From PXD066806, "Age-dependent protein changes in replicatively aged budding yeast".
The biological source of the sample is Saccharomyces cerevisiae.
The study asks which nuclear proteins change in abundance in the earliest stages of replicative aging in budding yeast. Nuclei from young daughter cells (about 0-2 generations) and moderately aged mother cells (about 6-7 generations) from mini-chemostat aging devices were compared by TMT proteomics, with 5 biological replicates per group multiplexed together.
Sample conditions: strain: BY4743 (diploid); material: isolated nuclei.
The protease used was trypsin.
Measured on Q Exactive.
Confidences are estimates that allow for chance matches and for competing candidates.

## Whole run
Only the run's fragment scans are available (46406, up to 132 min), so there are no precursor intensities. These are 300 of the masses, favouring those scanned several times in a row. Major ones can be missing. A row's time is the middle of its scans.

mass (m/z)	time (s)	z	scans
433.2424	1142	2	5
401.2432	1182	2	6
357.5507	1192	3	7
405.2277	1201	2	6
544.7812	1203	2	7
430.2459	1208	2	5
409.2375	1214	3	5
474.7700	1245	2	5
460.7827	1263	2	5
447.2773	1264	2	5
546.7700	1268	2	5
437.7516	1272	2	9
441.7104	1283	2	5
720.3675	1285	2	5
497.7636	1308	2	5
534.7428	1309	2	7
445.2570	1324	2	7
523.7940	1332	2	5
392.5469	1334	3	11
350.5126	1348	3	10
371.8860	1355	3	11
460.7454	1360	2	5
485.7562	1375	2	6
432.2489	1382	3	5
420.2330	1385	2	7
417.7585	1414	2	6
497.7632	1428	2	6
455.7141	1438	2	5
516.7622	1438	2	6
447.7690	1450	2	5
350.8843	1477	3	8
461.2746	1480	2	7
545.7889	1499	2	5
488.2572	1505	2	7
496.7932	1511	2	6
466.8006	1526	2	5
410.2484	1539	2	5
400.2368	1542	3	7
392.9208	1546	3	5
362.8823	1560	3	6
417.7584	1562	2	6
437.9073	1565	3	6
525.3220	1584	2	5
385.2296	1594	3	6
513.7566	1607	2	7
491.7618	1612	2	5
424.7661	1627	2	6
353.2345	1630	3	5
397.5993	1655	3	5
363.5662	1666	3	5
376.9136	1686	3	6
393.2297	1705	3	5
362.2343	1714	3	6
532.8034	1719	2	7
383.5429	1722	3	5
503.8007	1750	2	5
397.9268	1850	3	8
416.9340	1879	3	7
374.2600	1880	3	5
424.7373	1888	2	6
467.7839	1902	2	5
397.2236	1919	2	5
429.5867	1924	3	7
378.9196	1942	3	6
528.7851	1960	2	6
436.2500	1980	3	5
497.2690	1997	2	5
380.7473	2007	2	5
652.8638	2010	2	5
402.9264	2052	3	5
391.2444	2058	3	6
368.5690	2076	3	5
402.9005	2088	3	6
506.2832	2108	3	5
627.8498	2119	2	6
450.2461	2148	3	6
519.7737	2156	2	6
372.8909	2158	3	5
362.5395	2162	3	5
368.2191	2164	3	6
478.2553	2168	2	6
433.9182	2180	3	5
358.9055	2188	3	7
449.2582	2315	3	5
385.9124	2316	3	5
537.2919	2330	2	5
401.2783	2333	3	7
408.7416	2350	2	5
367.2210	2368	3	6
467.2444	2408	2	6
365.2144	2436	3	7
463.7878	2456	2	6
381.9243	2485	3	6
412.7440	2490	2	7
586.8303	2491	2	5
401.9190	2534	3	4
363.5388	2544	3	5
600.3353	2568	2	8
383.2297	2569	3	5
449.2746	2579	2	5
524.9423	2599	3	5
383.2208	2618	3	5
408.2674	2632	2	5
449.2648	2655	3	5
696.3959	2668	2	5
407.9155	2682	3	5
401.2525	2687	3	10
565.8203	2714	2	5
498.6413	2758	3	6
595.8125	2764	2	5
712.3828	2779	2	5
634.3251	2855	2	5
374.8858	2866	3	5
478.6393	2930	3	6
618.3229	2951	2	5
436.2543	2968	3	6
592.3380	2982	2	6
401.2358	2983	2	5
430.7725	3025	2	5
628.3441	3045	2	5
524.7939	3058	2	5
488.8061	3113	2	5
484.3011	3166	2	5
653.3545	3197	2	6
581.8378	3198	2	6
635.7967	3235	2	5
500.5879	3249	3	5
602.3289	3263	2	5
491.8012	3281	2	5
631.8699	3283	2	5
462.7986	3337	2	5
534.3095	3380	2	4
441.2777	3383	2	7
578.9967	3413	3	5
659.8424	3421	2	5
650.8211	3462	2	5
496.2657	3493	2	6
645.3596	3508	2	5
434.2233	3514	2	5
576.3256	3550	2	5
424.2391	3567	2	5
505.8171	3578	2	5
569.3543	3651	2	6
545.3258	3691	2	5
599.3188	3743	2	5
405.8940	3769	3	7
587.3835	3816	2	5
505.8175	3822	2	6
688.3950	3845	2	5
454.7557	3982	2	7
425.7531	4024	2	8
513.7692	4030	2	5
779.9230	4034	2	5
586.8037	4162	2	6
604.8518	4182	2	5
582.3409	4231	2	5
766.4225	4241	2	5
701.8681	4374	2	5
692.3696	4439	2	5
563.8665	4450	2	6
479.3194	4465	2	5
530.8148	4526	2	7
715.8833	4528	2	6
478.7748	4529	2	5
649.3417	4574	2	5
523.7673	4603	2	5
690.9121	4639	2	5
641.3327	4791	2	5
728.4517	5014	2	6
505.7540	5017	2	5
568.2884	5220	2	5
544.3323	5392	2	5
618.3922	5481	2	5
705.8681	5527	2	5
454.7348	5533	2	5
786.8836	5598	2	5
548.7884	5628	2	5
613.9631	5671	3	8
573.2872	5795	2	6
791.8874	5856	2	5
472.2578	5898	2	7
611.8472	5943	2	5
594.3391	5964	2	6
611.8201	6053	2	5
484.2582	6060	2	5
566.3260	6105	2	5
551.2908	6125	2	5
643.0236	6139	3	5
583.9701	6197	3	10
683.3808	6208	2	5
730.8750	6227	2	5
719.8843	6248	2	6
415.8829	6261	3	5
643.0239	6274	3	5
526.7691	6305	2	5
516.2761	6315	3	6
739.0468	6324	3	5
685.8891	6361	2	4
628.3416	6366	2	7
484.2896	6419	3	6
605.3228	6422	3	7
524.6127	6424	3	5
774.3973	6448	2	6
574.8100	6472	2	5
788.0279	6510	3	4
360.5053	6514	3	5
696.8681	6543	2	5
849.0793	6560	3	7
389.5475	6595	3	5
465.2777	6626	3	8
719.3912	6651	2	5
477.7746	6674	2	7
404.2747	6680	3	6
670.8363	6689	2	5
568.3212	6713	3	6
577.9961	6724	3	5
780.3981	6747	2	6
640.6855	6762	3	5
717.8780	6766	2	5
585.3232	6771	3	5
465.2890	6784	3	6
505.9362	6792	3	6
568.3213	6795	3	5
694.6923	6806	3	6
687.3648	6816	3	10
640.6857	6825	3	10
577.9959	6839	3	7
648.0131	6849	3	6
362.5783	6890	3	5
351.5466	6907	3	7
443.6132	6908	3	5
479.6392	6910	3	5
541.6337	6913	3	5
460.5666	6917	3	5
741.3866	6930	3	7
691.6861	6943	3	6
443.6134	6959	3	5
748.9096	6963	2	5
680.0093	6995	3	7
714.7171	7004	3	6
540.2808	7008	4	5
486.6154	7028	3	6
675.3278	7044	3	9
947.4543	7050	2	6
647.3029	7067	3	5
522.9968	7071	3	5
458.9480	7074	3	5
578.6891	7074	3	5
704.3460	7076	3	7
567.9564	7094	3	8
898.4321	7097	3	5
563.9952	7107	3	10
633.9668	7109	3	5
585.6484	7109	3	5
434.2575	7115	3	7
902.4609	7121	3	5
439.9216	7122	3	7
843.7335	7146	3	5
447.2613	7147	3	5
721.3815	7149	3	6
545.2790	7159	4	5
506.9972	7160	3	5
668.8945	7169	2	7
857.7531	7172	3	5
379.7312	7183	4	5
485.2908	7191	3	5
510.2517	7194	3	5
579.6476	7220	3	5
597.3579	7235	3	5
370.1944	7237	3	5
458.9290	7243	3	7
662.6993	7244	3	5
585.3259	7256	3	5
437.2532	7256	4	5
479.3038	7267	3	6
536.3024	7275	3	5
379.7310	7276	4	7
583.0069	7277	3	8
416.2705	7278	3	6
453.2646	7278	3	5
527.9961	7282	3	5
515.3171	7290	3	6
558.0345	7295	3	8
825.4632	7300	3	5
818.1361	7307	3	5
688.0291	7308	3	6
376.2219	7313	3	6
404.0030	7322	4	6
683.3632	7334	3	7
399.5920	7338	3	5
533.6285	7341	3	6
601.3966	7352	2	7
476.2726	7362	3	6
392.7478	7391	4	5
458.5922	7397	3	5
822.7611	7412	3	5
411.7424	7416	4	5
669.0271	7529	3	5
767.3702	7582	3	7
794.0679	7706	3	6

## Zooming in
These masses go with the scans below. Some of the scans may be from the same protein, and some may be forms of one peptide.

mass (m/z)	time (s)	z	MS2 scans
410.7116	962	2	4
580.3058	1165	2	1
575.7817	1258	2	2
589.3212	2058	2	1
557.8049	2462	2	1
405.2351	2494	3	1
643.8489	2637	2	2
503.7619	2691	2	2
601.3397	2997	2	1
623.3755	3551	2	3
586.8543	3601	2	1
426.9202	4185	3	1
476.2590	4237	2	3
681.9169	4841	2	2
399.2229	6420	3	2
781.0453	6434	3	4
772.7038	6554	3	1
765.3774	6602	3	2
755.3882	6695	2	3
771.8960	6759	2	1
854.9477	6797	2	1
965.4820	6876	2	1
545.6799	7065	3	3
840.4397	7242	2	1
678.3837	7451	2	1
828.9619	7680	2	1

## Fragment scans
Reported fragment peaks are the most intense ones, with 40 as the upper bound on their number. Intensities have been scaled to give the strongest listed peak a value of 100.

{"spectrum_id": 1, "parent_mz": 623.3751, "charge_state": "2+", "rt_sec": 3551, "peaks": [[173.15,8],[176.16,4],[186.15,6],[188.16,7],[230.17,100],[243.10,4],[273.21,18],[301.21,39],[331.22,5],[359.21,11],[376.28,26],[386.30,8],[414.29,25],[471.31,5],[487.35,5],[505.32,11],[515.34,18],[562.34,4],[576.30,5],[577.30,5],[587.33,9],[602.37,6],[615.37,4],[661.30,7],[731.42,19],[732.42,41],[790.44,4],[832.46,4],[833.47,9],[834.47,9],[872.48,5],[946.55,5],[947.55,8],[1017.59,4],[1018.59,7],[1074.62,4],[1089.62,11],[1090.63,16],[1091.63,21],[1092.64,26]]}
Rank 1: (+229.16)-ALTPEEK(+229.16)
Match confidence: strong, 95%
Protein: Non-histone chromosomal protein 6A (NHP6A, P11632)
Peak identities: 230.17 -> tag ion | 301.21 -> b1 | 376.28 -> y1 | 414.29 -> b2 | 731.42 -> y4 | 515.34 -> b3 | 273.21 -> a1 | 505.32 -> y2 | 386.30 -> a2 | 487.35 -> a3 | 832.46 -> y5

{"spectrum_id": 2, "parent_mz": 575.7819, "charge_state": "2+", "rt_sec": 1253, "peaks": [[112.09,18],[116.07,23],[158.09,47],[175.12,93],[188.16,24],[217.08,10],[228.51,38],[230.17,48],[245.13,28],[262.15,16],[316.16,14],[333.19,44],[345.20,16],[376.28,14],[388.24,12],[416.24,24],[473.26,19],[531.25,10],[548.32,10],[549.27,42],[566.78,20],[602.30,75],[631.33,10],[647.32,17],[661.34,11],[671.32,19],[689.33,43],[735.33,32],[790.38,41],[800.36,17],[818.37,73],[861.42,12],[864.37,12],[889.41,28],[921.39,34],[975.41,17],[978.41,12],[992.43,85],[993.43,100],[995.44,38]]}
Rank 1: (+229.16)-GEGESEASR
Match confidence: very strong, 99%
Protein: Vacuolar protein sorting-associated protein 4 (VPS4, P52917)
Peak identities: 175.12 -> y1 | 602.30 -> b4 | 818.37 -> b6 | 230.17 -> tag ion | 158.09 -> y1-NH3 | 333.19 -> y3 | 689.33 -> b5 | 549.27 -> y5 | 790.38 -> a6 | 735.33 -> y7 | 889.41 -> b7 | 245.13 -> y2-NH3 | 416.24 -> b2 | 566.78 -> precursor-H2O 2+ | 671.32 -> b5-H2O | 473.26 -> b3 | 112.09 -> R-NH3 immonium | 800.36 -> b6-H2O | 262.15 -> y2 | 316.16 -> y3-NH3 | 388.24 -> a2 | 864.37 -> y8 | 861.42 -> a7 | 661.34 -> a5 | 531.25 -> y5-H2O | 217.08 -> int. ES

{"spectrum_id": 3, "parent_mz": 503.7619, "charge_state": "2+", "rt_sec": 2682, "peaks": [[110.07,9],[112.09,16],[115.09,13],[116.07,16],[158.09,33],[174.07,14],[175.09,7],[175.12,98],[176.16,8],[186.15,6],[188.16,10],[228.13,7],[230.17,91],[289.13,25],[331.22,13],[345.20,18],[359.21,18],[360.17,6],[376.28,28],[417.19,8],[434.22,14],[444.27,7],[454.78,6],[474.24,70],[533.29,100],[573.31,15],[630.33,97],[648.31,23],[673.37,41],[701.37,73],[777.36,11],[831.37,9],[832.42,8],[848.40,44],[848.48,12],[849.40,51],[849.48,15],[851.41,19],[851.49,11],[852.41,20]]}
Rank 1: (+229.16)-EDVGAMR
Match confidence: very strong, 99%
Protein: ATP-dependent RNA helicase eIF4A (TIF1, P10081)
Peak identities: 533.29 -> y5 | 175.12 -> y1 | 630.33 -> b4 | 230.17 -> tag ion | 701.37 -> b5 | 474.24 -> b2 | 673.37 -> a5 | 158.09 -> y1-NH3 | 289.13 -> y2-NH3 | 648.31 -> y6 | 359.21 -> b1 | 112.09 -> R-NH3 immonium | 573.31 -> b3 | 434.22 -> y4 | 331.22 -> a1 | 417.19 -> y4-NH3 | 832.42 -> b6 | 228.13 -> int. VGA | 360.17 -> y3-NH3

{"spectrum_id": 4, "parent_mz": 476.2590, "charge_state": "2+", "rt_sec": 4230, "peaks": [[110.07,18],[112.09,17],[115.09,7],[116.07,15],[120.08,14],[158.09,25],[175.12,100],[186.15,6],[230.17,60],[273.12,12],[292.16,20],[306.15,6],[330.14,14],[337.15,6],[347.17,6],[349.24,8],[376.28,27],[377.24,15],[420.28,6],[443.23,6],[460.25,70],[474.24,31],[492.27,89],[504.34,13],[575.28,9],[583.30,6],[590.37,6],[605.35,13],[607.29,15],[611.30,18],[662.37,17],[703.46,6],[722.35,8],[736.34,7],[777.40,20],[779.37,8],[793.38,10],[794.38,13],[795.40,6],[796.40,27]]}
Rank 1: none found

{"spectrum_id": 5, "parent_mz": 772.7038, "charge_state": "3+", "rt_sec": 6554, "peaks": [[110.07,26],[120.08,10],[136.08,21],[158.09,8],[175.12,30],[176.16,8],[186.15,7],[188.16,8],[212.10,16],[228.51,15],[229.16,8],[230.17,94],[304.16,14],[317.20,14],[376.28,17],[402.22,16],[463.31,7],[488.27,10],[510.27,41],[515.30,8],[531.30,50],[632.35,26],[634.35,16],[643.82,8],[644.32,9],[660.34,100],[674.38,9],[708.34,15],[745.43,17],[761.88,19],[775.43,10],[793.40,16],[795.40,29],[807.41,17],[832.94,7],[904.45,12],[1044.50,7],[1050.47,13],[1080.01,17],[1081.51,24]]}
Rank 1: (+229.16)-GDLTSPDDMENAINESK(+229.16) and a sodium ion in place of a proton (+21.982 Da), position not fixed by the fragments
Match confidence: weak, 40%
Protein: Sterol-4-alpha-carboxylate 3-dehydrogenase ERG26, decarboxylating (ERG26, P53199), if the peptide is right
Peak identities: 230.17 -> tag ion | 376.28 -> y1 | 402.22 -> b2 | 644.32 -> y9 2+ isotope | 643.82 -> y9 2+ | 515.30 -> b3 | 463.31 -> y2

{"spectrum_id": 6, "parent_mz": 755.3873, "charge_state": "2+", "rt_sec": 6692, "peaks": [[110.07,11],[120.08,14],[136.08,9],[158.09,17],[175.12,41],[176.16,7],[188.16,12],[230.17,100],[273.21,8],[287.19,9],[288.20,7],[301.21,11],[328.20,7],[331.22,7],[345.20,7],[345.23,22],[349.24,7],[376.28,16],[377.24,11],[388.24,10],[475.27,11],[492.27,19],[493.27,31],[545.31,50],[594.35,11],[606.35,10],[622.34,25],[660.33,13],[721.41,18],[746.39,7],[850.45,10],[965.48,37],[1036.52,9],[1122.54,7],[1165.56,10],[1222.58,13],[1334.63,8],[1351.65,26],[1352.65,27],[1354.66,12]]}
Rank 1: (+229.16)-GTSFVEDAEGLR
Match confidence: very strong, 99%
Protein: ATP-dependent RNA helicase eIF4A (TIF1, P10081)
Peak identities: 230.17 -> tag ion | 545.31 -> y5 | 175.12 -> y1 | 965.48 -> b7 | 622.34 -> b4 | 345.23 -> y3 | 721.41 -> b5 | 158.09 -> y1-NH3 | 120.08 -> F immonium | 1222.58 -> b10 | 660.33 -> y6 | 594.35 -> a4 | 475.27 -> b3 | 850.45 -> b6 | 388.24 -> b2 | 1165.56 -> b9 | 1036.52 -> b8 | 287.19 -> b1 | 746.39 -> precursor-H2O 2+ | 328.20 -> y3-NH3 | 1122.54 -> y10 | 288.20 -> y2

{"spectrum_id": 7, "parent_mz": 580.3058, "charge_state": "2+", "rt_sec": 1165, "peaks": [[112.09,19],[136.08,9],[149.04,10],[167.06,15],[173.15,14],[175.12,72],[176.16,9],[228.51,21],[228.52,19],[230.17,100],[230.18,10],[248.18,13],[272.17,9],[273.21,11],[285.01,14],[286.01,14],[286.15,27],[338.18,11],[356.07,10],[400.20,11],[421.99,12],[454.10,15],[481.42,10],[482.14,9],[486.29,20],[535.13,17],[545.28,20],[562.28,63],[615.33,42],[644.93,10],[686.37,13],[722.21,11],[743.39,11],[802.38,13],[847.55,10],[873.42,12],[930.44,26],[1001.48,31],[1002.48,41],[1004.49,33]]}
Rank 1: (+229.16)-GAGAEAGNQR
Match confidence: very strong, 99%
Protein: Sugar utilization regulatory protein IMP2 (IMP2', P32351)
Peak identities: 230.17 -> tag ion | 175.12 -> y1 | 615.33 -> b5 | 286.15 -> y2-NH3 | 545.28 -> y5 | 486.29 -> b4 | 112.09 -> R-NH3 immonium | 686.37 -> b6 | 802.38 -> y8 | 873.42 -> y9 | 743.39 -> b7 | 400.20 -> y3-NH3

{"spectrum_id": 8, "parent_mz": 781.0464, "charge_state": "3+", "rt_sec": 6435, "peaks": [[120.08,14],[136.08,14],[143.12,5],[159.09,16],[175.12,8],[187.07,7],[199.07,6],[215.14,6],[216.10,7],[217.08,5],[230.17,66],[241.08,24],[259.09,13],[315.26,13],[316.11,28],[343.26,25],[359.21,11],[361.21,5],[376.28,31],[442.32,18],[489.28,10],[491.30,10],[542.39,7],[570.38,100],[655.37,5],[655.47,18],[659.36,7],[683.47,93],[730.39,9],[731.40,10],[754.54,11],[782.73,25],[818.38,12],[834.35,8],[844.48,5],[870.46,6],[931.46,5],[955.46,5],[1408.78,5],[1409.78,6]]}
Rank 1: (+42.01)-SEGITDIEESQIQTNYDK(+229.16)
Match confidence: weak, 60%
Protein: ATP-dependent RNA helicase eIF4A (TIF1, P10081), if the peptide is right
Peak identities: 230.17 -> tag ion | 376.28 -> y1 | 316.11 -> b3 | 241.08 -> b2-H2O | 136.08 -> Y immonium | 259.09 -> b2 | 491.30 -> y2

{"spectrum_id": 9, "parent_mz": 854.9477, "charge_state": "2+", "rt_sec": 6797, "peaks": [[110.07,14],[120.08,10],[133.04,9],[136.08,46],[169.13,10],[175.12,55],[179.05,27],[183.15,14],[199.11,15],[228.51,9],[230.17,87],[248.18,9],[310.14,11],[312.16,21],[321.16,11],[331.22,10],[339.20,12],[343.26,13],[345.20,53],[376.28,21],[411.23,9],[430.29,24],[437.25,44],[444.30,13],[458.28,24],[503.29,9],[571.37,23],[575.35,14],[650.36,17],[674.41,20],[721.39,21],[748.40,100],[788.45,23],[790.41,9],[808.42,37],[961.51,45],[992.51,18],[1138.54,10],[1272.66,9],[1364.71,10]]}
Rank 1: (+229.16)-DILSTSDPVDVYR
Match confidence: very strong, 99%
Protein: NADPH-dependent 1-acyldihydroxyacetone phosphate reductase (AYR1, P40471)
Peak identities: 748.40 -> y6 | 230.17 -> tag ion | 175.12 -> y1 | 345.20 -> b1 | 136.08 -> Y immonium | 961.51 -> b7 | 437.25 -> y3 | 430.29 -> a2 | 458.28 -> b2 | 571.37 -> b3 | 312.16 -> int. DPV | 321.16 -> y2-NH3 | 1364.71 -> y12 | 1138.54 -> y10 | 411.23 -> int. PVDV | 1272.66 -> b10

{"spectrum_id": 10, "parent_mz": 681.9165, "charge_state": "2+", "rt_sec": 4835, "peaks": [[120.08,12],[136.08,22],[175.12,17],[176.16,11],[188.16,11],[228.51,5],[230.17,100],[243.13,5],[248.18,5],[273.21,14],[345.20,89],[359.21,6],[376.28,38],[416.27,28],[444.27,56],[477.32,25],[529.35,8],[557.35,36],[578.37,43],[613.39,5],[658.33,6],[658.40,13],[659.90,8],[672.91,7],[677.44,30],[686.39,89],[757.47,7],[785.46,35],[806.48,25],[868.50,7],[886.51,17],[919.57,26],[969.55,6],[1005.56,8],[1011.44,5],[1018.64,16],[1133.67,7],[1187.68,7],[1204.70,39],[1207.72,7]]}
Rank 1: (+229.16)-DVLEVTTK(+229.16)
Match confidence: very strong, 99%
Protein: ATP-dependent RNA helicase eIF4A (TIF1, P10081)
Peak identities: 230.17 -> tag ion | 686.39 -> b4 | 345.20 -> b1 | 444.27 -> b2 | 578.37 -> y3 | 376.28 -> y1 | 557.35 -> b3 | 785.46 -> b5 | 677.44 -> y4 | 416.27 -> a2 | 919.57 -> y6 | 477.32 -> y2 | 806.48 -> y5 | 886.51 -> b6 | 1018.64 -> y7 | 658.40 -> a4 | 529.35 -> a3 | 868.50 -> b6-H2O | 672.91 -> precursor-H2O 2+ | 757.47 -> a5 | 969.55 -> b7-H2O | 243.13 -> int. LE

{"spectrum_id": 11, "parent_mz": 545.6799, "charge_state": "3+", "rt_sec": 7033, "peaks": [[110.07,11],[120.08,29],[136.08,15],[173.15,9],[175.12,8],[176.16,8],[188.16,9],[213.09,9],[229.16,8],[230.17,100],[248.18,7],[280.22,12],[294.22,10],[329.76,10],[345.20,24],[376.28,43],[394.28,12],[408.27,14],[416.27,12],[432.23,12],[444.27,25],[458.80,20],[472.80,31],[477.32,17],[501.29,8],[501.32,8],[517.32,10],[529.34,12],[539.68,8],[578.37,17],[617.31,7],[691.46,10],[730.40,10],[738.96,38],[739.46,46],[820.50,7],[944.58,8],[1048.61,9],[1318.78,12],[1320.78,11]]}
Rank 1: (+229.16)-K(+229.16)VEELTTK(+229.16)
Match confidence: very strong, 99%
Protein: ATP-dependent RNA helicase eIF4A (TIF1, P10081)
Peak identities: 230.17 -> tag ion | 376.28 -> y1 | 472.80 -> b4 2+ | 578.37 -> y3 | 477.32 -> y2 | 408.27 -> b3 2+ | 529.34 -> b5 2+ | 691.46 -> y4 | 294.22 -> b1 2+ | 1048.61 -> y7 | 944.58 -> b4 | 539.68 -> precursor-H2O 3+ | 820.50 -> y5

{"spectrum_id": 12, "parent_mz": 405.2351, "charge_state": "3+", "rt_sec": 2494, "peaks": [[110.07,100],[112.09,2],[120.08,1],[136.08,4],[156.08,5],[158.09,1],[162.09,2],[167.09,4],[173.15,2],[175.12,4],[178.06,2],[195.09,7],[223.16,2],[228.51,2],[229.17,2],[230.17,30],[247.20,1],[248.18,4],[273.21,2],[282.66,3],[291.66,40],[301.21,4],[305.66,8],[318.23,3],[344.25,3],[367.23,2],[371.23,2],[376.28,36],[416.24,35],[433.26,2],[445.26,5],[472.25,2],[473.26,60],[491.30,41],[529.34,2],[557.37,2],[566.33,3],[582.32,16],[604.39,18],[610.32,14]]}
Rank 1: (+229.16)-ADGHIDK(+229.16)
Match confidence: very strong, 99%
Protein: Sterol-4-alpha-carboxylate 3-dehydrogenase ERG26, decarboxylating (ERG26, P53199)
Peak identities: 110.07 -> H immonium | 473.26 -> b3 | 491.30 -> y2 | 376.28 -> y1 | 416.24 -> b2 | 230.17 -> tag ion | 604.39 -> y3 | 582.32 -> a4 | 610.32 -> b4 | 305.66 -> b4 2+ | 195.09 -> int. GH | 445.26 -> a3 | 167.09 -> int. GH-CO | 301.21 -> b1 | 273.21 -> a1 | 371.23 -> y4 2+

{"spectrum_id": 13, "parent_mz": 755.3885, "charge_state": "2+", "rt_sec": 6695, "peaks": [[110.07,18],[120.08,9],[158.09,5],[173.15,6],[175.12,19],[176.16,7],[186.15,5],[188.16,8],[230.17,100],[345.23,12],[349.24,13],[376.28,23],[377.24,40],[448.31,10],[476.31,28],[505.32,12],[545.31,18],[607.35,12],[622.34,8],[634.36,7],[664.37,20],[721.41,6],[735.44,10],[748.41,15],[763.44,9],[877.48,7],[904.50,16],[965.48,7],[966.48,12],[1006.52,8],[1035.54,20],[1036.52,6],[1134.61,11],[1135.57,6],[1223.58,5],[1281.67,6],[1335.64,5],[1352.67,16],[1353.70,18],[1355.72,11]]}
The same precursor as scan 6 and at about the same time. The peaks in common include scan 6's b4, b5, b7, b8, y1, y3 and y5.
Rank 1: (+229.16)-GTSFVEDAEGLR
Match confidence: very strong, 99%
Protein: ATP-dependent RNA helicase eIF4A (TIF1, P10081)
Peak identities: 230.17 -> tag ion | 175.12 -> y1 | 545.31 -> y5 | 345.23 -> y3 | 120.08 -> F immonium | 622.34 -> b4 | 965.48 -> b7 | 721.41 -> b5 | 1036.52 -> b8 | 158.09 -> y1-NH3 | 1223.58 -> y11

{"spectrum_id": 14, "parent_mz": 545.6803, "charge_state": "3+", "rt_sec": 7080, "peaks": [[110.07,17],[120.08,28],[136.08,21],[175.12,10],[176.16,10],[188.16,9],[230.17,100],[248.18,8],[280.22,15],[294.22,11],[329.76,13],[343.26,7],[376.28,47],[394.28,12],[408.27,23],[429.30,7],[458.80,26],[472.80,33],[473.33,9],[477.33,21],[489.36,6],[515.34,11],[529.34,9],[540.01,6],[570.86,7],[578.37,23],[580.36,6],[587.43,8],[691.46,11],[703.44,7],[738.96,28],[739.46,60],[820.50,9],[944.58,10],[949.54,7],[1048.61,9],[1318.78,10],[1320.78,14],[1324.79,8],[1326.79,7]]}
Same precursor as scan 11. Shared peaks include that scan's b4 2+, b5 2+, y1, y2, y3, y4, y5 and y7.
Rank 1: (+229.16)-K(+229.16)VEELTTK(+229.16)
Match confidence: very strong, 99%
Protein: ATP-dependent RNA helicase eIF4A (TIF1, P10081)
Peak identities: 230.17 -> tag ion | 376.28 -> y1 | 472.80 -> b4 2+ | 408.27 -> b3 2+ | 578.37 -> y3 | 477.33 -> y2 | 294.22 -> b1 2+ | 691.46 -> y4 | 944.58 -> b4 | 820.50 -> y5 | 529.34 -> b5 2+ | 1048.61 -> y7 | 587.43 -> b1 | 949.54 -> y6 | 570.86 -> b6-H2O 2+ | 540.01 -> precursor-NH3 3+

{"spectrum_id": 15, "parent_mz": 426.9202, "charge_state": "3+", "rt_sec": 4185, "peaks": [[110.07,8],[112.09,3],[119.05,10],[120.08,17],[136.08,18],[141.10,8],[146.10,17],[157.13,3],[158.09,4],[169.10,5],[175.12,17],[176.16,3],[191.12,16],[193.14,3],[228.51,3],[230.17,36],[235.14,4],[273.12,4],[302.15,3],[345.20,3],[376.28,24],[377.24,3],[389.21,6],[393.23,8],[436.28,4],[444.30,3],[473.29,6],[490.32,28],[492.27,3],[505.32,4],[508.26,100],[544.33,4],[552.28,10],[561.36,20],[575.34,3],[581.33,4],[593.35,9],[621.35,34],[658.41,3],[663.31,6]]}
Rank 1: (+229.16)-YDLPANK(+229.16)
Match confidence: very strong, 99%
Protein: ATP-dependent RNA helicase eIF4A (TIF1, P10081)
Peak identities: 508.26 -> b2 | 230.17 -> tag ion | 621.35 -> b3 | 490.32 -> y2 | 376.28 -> y1 | 561.36 -> y3 | 136.08 -> Y immonium | 593.35 -> a3 | 141.10 -> int. PA-CO | 393.23 -> b1 | 473.29 -> y2-NH3 | 169.10 -> int. PA | 544.33 -> y3-NH3 | 658.41 -> y4

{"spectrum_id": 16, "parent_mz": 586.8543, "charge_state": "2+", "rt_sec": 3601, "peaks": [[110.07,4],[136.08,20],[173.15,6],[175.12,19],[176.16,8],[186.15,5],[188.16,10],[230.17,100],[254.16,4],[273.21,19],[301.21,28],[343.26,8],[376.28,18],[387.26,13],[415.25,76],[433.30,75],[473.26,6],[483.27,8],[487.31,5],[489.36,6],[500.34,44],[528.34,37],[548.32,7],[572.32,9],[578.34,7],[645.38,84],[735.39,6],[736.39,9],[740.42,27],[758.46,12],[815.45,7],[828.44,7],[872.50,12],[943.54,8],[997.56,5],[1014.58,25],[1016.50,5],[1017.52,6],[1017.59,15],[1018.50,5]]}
Rank 1: (+229.16)-ANLPDGK(+229.16)
Match confidence: very strong, 99%
Protein: NADPH-dependent 1-acyldihydroxyacetone phosphate reductase (AYR1, P40471)
Peak identities: 230.17 -> tag ion | 645.38 -> y4 | 415.25 -> b2 | 433.30 -> y2 | 500.34 -> a3 | 528.34 -> b3 | 301.21 -> b1 | 740.42 -> b5 | 273.21 -> a1 | 376.28 -> y1 | 387.26 -> a2 | 872.50 -> y6 | 758.46 -> y5 | 548.32 -> y3 | 578.34 -> precursor-NH3 2+

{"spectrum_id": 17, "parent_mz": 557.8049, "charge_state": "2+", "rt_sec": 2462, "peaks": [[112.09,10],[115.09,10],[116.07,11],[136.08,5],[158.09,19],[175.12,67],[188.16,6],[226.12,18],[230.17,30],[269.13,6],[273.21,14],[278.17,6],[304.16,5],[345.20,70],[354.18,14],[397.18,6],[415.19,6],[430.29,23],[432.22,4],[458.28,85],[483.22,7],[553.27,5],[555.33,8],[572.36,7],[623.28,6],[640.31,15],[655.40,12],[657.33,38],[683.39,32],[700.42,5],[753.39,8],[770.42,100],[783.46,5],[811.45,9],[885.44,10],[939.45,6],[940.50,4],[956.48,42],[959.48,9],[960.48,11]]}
Rank 1: (+229.16)-DLPQQER
Match confidence: very strong, 99%
Protein: ATP-dependent RNA helicase eIF4A (TIF1, P10081)
Peak identities: 770.42 -> y6 | 458.28 -> b2 | 345.20 -> b1 | 175.12 -> y1 | 657.33 -> y5 | 683.39 -> b4 | 230.17 -> tag ion | 430.29 -> a2 | 158.09 -> y1-NH3 | 226.12 -> int. PQ | 640.31 -> y5-NH3 | 354.18 -> int. PQQ | 655.40 -> a4 | 112.09 -> R-NH3 immonium | 811.45 -> b5 | 555.33 -> b3 | 753.39 -> y6-NH3 | 483.22 -> int. PQQE | 415.19 -> y3-NH3 | 783.46 -> a5 | 304.16 -> y2 | 432.22 -> y3 | 940.50 -> b6

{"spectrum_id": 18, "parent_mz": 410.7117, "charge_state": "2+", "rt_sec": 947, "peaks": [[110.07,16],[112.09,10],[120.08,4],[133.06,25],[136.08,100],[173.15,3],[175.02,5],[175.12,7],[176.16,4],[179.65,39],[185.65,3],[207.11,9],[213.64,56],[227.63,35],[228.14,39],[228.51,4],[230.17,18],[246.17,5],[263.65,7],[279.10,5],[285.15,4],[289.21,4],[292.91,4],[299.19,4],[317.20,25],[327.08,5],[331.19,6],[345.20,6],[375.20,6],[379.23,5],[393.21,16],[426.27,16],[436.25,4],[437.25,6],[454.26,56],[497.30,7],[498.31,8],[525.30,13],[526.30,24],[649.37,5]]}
Rank 1: none found

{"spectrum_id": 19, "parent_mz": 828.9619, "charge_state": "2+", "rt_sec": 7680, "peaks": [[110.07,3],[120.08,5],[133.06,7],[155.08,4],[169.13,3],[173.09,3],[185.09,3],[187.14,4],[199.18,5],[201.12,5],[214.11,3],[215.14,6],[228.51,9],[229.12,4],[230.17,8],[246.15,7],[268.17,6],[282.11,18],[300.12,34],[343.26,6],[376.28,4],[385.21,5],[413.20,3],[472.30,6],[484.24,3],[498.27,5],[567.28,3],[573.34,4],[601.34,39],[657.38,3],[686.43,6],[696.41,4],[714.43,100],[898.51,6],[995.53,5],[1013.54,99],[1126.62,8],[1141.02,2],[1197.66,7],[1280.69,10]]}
Rank 1: (+229.16)-IEELPSDIATLLN
Match confidence: very strong, 99%
Protein: ATP-dependent RNA helicase eIF4A (TIF1, P10081)
Peak identities: 714.43 -> b4 | 1013.54 -> b7 | 601.34 -> b3 | 300.12 -> int. PSD | 282.11 -> int. PSD-H2O | 1280.69 -> b10-H2O | 1126.62 -> b8 | 230.17 -> tag ion | 1197.66 -> b9 | 246.15 -> y2 | 133.06 -> y1 | 686.43 -> a4 | 343.26 -> b1 | 215.14 -> int. TL | 472.30 -> b2 | 898.51 -> b6 | 995.53 -> b7-H2O | 573.34 -> a3 | 696.41 -> b4-H2O | 155.08 -> int. AT-H2O | 229.12 -> y2-NH3 | 187.14 -> int. TL-CO | 413.20 -> int. LPSD | 484.24 -> int. PSDIA | 185.09 -> int. PS | 173.09 -> int. AT

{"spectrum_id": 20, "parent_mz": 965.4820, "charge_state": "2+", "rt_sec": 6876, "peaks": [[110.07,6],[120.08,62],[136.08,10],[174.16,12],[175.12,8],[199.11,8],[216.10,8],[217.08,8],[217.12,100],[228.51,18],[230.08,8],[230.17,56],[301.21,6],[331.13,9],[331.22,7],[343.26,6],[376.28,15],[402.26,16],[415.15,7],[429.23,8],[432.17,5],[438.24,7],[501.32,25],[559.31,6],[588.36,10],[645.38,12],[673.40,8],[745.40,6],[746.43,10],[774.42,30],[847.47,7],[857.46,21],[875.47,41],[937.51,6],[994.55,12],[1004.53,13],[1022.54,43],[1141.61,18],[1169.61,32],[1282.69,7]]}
Rank 1: (+229.16)-TAVSGETFFITNDTPT
Match confidence: very strong, 99%
Protein: Sterol-4-alpha-carboxylate 3-dehydrogenase ERG26, decarboxylating (ERG26, P53199)
Peak identities: 217.12 -> y2 | 120.08 -> F immonium | 230.17 -> tag ion | 1022.54 -> b8 | 875.47 -> b7 | 1169.61 -> b9 | 774.42 -> b6 | 501.32 -> b3 | 857.46 -> b7-H2O | 1141.61 -> a9 | 402.26 -> b2 | 1004.53 -> b8-H2O | 994.55 -> a8 | 645.38 -> b5 | 746.43 -> a6 | 588.36 -> b4 | 331.13 -> int. TND | 217.08 -> int. DT | 216.10 -> int. TN | 199.11 -> y2-H2O | 230.08 -> int. ND | 331.22 -> b1 | 1282.69 -> b10 | 847.47 -> a7 | 432.17 -> int. TNDT

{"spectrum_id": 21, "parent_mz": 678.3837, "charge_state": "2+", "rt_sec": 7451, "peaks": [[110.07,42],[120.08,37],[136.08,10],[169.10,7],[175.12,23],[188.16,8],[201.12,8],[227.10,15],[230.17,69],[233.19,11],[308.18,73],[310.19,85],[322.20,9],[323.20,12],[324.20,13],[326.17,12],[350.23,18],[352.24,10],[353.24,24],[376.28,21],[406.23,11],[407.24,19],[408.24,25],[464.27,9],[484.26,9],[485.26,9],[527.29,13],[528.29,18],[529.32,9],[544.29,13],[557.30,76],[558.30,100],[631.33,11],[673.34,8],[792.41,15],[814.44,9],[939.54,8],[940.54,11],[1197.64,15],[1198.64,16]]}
Rank 1: no peptide assigned

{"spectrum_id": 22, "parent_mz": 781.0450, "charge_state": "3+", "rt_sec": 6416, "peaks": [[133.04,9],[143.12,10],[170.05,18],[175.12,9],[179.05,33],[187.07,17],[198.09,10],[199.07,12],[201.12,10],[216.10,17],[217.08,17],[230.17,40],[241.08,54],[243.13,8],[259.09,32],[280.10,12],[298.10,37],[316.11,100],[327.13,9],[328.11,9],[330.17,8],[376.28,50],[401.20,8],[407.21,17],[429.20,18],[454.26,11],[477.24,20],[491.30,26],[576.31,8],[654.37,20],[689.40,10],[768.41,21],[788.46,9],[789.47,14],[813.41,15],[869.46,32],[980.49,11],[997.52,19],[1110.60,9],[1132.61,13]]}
Rank 1: (+42.01)-SEGITDIEESQIQTNYDK(+229.16)
Match confidence: very strong, 99%
Protein: ATP-dependent RNA helicase eIF4A (TIF1, P10081)
Peak identities: 316.11 -> b3 | 241.08 -> b2-H2O | 376.28 -> y1 | 230.17 -> tag ion | 298.10 -> b3-H2O | 869.46 -> y5 | 259.09 -> b2 | 491.30 -> y2 | 768.41 -> y4 | 654.37 -> y3 | 997.52 -> y6 | 429.20 -> b4 | 217.08 -> int. TD | 216.10 -> int. SQ | 187.07 -> int. EG | 199.07 -> int. TD-H2O | 980.49 -> y6-NH3 | 198.09 -> int. SQ-H2O | 1110.60 -> y7 | 330.17 -> int. ITD | 243.13 -> int. IE | 401.20 -> a4

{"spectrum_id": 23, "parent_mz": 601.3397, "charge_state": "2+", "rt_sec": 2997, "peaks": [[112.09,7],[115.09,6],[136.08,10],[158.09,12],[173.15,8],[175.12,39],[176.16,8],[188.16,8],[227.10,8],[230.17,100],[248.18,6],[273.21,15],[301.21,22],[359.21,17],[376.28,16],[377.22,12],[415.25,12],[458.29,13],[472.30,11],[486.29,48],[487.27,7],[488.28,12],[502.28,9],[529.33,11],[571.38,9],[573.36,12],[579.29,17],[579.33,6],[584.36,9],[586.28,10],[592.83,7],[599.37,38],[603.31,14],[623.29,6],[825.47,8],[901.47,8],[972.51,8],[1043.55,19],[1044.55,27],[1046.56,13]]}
Rank 1: (+229.16)-ANALPETTR
Match confidence: very strong, 99%
Protein: Carboxypeptidase S (CPS1, P27614)
Peak identities: 230.17 -> tag ion | 486.29 -> b3 | 175.12 -> y1 | 599.37 -> b4 | 301.21 -> b1 | 273.21 -> a1 | 603.31 -> y5 | 458.29 -> a3 | 377.22 -> y3 | 158.09 -> y1-NH3 | 415.25 -> b2 | 586.28 -> y5-NH3 | 571.38 -> a4 | 825.47 -> b6 | 901.47 -> y8 | 227.10 -> int. PE | 112.09 -> R-NH3 immonium | 592.83 -> precursor-NH3 2+

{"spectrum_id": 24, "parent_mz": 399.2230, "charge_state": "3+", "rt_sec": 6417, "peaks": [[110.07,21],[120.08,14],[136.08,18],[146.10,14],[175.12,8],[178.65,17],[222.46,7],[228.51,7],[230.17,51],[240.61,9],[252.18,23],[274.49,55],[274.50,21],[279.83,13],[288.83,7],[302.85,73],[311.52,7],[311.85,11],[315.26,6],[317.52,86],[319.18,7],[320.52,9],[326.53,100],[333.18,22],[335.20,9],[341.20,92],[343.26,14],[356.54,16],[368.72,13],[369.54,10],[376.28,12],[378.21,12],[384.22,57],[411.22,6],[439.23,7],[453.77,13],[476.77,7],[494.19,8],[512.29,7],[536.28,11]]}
Rank 1: unassigned

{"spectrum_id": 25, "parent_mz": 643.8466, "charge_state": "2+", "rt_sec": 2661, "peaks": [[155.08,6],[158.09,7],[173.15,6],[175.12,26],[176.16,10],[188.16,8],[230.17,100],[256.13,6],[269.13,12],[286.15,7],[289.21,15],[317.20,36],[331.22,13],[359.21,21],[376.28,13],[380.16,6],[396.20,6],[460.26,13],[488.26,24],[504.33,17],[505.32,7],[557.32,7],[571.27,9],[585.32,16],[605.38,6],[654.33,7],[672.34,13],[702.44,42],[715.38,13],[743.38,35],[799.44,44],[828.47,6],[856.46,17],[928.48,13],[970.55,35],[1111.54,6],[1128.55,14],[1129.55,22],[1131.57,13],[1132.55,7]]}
Rank 1: (+229.16)-EEPSAIQQR
Match confidence: very strong, 99%
Protein: ATP-dependent RNA helicase eIF4A (TIF1, P10081)
Peak identities: 230.17 -> tag ion | 799.44 -> y7 | 743.38 -> b5 | 175.12 -> y1 | 488.26 -> b2 | 359.21 -> b1 | 856.46 -> b6 | 928.48 -> y8 | 460.26 -> a2 | 672.34 -> b4 | 331.22 -> a1 | 715.38 -> a5 | 158.09 -> y1-NH3 | 654.33 -> b4-H2O | 286.15 -> y2-NH3 | 828.47 -> a6 | 256.13 -> int. PSA

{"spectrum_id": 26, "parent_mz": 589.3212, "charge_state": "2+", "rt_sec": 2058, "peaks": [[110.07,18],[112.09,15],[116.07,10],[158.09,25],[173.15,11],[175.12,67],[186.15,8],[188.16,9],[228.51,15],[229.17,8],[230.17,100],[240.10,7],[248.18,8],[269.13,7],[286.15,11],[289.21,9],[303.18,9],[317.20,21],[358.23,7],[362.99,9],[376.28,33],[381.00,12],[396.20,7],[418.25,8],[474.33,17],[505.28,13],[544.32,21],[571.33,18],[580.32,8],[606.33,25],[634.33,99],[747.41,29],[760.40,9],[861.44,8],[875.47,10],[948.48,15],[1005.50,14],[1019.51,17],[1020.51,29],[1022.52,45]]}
Rank 1: (+229.16)-STSEIQQR
Match confidence: very strong, 99%
Protein: Proteasome activator BLM10 (BLM10, P43583)
Peak identities: 230.17 -> tag ion | 634.33 -> b4 | 175.12 -> y1 | 747.41 -> b5 | 606.33 -> a4 | 158.09 -> y1-NH3 | 317.20 -> b1 | 544.32 -> y4 | 112.09 -> R-NH3 immonium | 505.28 -> b3 | 286.15 -> y2-NH3 | 875.47 -> b6 | 289.21 -> a1 | 303.18 -> y2 | 760.40 -> y6 | 580.32 -> precursor-H2O 2+ | 861.44 -> y7 | 418.25 -> b2

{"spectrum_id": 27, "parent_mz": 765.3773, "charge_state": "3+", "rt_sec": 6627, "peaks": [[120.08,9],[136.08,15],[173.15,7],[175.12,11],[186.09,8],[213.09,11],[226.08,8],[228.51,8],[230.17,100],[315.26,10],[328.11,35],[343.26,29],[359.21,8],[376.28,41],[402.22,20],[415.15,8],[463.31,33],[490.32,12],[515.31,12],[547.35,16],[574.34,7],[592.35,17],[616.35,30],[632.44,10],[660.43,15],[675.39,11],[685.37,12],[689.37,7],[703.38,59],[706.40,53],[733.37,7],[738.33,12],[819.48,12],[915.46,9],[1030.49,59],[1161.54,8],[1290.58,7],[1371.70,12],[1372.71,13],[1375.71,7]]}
Rank 1: (+229.16)-GDLTSPDDMENAINESK(+229.16)
Match confidence: very strong, 99%
Protein: Sterol-4-alpha-carboxylate 3-dehydrogenase ERG26, decarboxylating (ERG26, P53199)
Peak identities: 230.17 -> tag ion | 1030.49 -> b8 | 703.38 -> b5 | 706.40 -> y4 | 376.28 -> y1 | 328.11 -> int. PDD | 463.31 -> y2 | 616.35 -> b4 | 402.22 -> b2 | 592.35 -> y3 | 685.37 -> b5-H2O | 819.48 -> y5 | 515.31 -> b3 | 675.39 -> a5 | 213.09 -> int. PD | 915.46 -> b7 | 415.15 -> int. SPDD | 1161.54 -> b9 | 186.09 -> int. NA | 689.37 -> y4-NH3 | 1290.58 -> b10 | 574.34 -> y3-H2O

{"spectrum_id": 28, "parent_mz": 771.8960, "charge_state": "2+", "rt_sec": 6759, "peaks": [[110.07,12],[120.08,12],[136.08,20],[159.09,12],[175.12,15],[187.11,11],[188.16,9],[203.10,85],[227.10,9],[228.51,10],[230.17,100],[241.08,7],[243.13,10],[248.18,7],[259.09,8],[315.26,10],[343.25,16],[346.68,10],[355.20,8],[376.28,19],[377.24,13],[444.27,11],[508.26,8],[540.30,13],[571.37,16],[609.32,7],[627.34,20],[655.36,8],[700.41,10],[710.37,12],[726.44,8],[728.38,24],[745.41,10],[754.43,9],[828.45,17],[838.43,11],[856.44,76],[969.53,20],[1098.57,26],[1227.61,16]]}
Rank 1: (+229.16)-FYSTQIEELPS
Match confidence: very strong, 99%
Protein: ATP-dependent RNA helicase eIF4A (TIF1, P10081)
Peak identities: 230.17 -> tag ion | 203.10 -> y2 | 856.44 -> b5 | 1098.57 -> b7 | 728.38 -> b4 | 136.08 -> Y immonium | 627.34 -> b3 | 969.53 -> b6 | 828.45 -> a5 | 1227.61 -> b8 | 540.30 -> b2 | 377.24 -> b1 | 710.37 -> b4-H2O | 120.08 -> F immonium | 838.43 -> b5-H2O | 243.13 -> int. IE | 259.09 -> int. EE | 609.32 -> b3-H2O | 241.08 -> int. EE-H2O

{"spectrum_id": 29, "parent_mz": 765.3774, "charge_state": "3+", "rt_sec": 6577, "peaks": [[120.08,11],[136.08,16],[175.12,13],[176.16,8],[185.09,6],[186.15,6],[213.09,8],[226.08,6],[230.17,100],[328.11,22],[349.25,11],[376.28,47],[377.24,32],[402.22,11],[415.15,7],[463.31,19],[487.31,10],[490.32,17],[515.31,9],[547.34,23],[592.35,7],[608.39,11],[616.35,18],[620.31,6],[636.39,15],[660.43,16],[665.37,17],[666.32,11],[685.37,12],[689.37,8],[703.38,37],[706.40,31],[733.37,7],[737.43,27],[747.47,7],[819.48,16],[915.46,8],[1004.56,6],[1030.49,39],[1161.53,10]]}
Same precursor as scan 27. Recurring here: scan 27's b7, b8, b9, y1, y2, y3, y4 and y5.
Rank 1: (+229.16)-GDLTSPDDMENAINESK(+229.16)
Match confidence: very strong, 99%
Protein: Sterol-4-alpha-carboxylate 3-dehydrogenase ERG26, decarboxylating (ERG26, P53199)
Peak identities: 230.17 -> tag ion | 376.28 -> y1 | 1030.49 -> b8 | 703.38 -> b5 | 706.40 -> y4 | 328.11 -> int. PDD | 463.31 -> y2 | 616.35 -> b4 | 819.48 -> y5 | 685.37 -> b5-H2O | 402.22 -> b2 | 1161.53 -> b9 | 487.31 -> a3 | 515.31 -> b3 | 689.37 -> y4-NH3 | 213.09 -> int. PD | 915.46 -> b7 | 415.15 -> int. SPDD | 592.35 -> y3 | 1004.56 -> y7 | 185.09 -> int. SP

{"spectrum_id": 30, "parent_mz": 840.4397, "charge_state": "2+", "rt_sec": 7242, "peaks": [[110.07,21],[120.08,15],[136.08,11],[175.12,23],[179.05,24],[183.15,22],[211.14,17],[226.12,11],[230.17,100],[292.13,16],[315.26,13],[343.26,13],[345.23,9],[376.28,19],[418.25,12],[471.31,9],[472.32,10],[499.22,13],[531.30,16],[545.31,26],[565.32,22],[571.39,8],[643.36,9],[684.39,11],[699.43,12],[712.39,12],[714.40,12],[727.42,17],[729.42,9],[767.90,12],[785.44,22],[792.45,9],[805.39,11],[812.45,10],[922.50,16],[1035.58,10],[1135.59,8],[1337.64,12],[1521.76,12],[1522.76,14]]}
Compared with scan 13, this peptide measures about 170.10 Da heavier. Shared peaks include scan 13's y1, y3 and y5. Shifted by that mass: scan 13's b4 to 792.45 (b6 here), b7 to 1135.59 (b9 here).
Rank 1: (+229.16)-IGGTSFVEDAEGLR
Match confidence: moderate, 80%
Protein: ATP-dependent RNA helicase eIF4A (TIF1, P10081), if the peptide is right
Peak identities: 230.17 -> tag ion | 545.31 -> y5 | 175.12 -> y1 | 120.08 -> F immonium | 343.26 -> b1 | 315.26 -> a1 | 1337.64 -> y13 | 345.23 -> y3 | 792.45 -> b6 | 1135.59 -> b9

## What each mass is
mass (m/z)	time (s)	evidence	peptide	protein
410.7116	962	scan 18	unknown	-
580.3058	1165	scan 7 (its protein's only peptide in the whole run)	(+229.16)-GAGAEAGNQR	IMP2' (rests on one peptide)
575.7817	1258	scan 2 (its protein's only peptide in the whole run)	(+229.16)-GEGESEASR	VPS4 (rests on one peptide)
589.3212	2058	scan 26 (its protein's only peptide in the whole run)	(+229.16)-STSEIQQR	BLM10 (rests on one peptide)
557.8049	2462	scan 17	(+229.16)-DLPQQER	TIF1
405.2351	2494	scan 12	(+229.16)-ADGHIDK(+229.16)	ERG26
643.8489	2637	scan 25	(+229.16)-EEPSAIQQR	TIF1
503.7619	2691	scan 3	(+229.16)-EDVGAMR	TIF1
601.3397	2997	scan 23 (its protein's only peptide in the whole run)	(+229.16)-ANALPETTR	CPS1 (rests on one peptide)
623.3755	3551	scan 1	(+229.16)-ALTPEEK(+229.16)	NHP6A
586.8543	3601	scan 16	(+229.16)-ANLPDGK(+229.16)	AYR1
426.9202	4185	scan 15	(+229.16)-YDLPANK(+229.16)	TIF1
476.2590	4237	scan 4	unknown	-
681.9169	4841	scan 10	(+229.16)-DVLEVTTK(+229.16)	TIF1
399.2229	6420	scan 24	unknown	-
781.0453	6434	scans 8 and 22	(+42.01)-SEGITDIEESQIQTNYDK(+229.16)	TIF1
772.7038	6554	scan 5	(+229.16)-GDLTSPDDMENAINESK(+229.16) with a sodium ion in place of a proton (+21.982 Da); the site is not settled (only a guess)	ERG26, if the peptide is right
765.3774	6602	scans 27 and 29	(+229.16)-GDLTSPDDMENAINESK(+229.16)	ERG26
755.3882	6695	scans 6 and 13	(+229.16)-GTSFVEDAEGLR	TIF1
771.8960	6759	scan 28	(+229.16)-FYSTQIEELPS	TIF1
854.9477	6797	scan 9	(+229.16)-DILSTSDPVDVYR	AYR1
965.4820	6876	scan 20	(+229.16)-TAVSGETFFITNDTPT	ERG26
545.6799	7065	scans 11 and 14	(+229.16)-K(+229.16)VEELTTK(+229.16)	TIF1
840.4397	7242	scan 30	(+229.16)-IGGTSFVEDAEGLR (uncertain)	TIF1, if the peptide is right
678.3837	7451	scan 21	unknown	-
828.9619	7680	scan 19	(+229.16)-IEELPSDIATLLN	TIF1

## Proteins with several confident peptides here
- Scans 3, 6, 10, 11, 13, 14, 15, 17, 19, 22, 25 and 28: 10 peptides of ATP-dependent RNA helicase eIF4A (TIF1, P10081). These scans cover residues 2-19, 43-51, 127-138, 207-214, 272-279, 293-299, 335-341, 367-373 and 378-395 of its 395 residues. Scans 8 and 30 may belong here too.
- Scans 9 and 16: 2 peptides of NADPH-dependent 1-acyldihydroxyacetone phosphate reductase (AYR1, P40471). These scans cover residues 80-86 and 240-252 of its 297 residues.
- Scans 12, 20, 27 and 29: 3 peptides of Sterol-4-alpha-carboxylate 3-dehydrogenase ERG26, decarboxylating (ERG26, P53199). These scans cover residues 61-77, 240-255 and 267-273 of its 349 residues. Scan 5 may belong here too.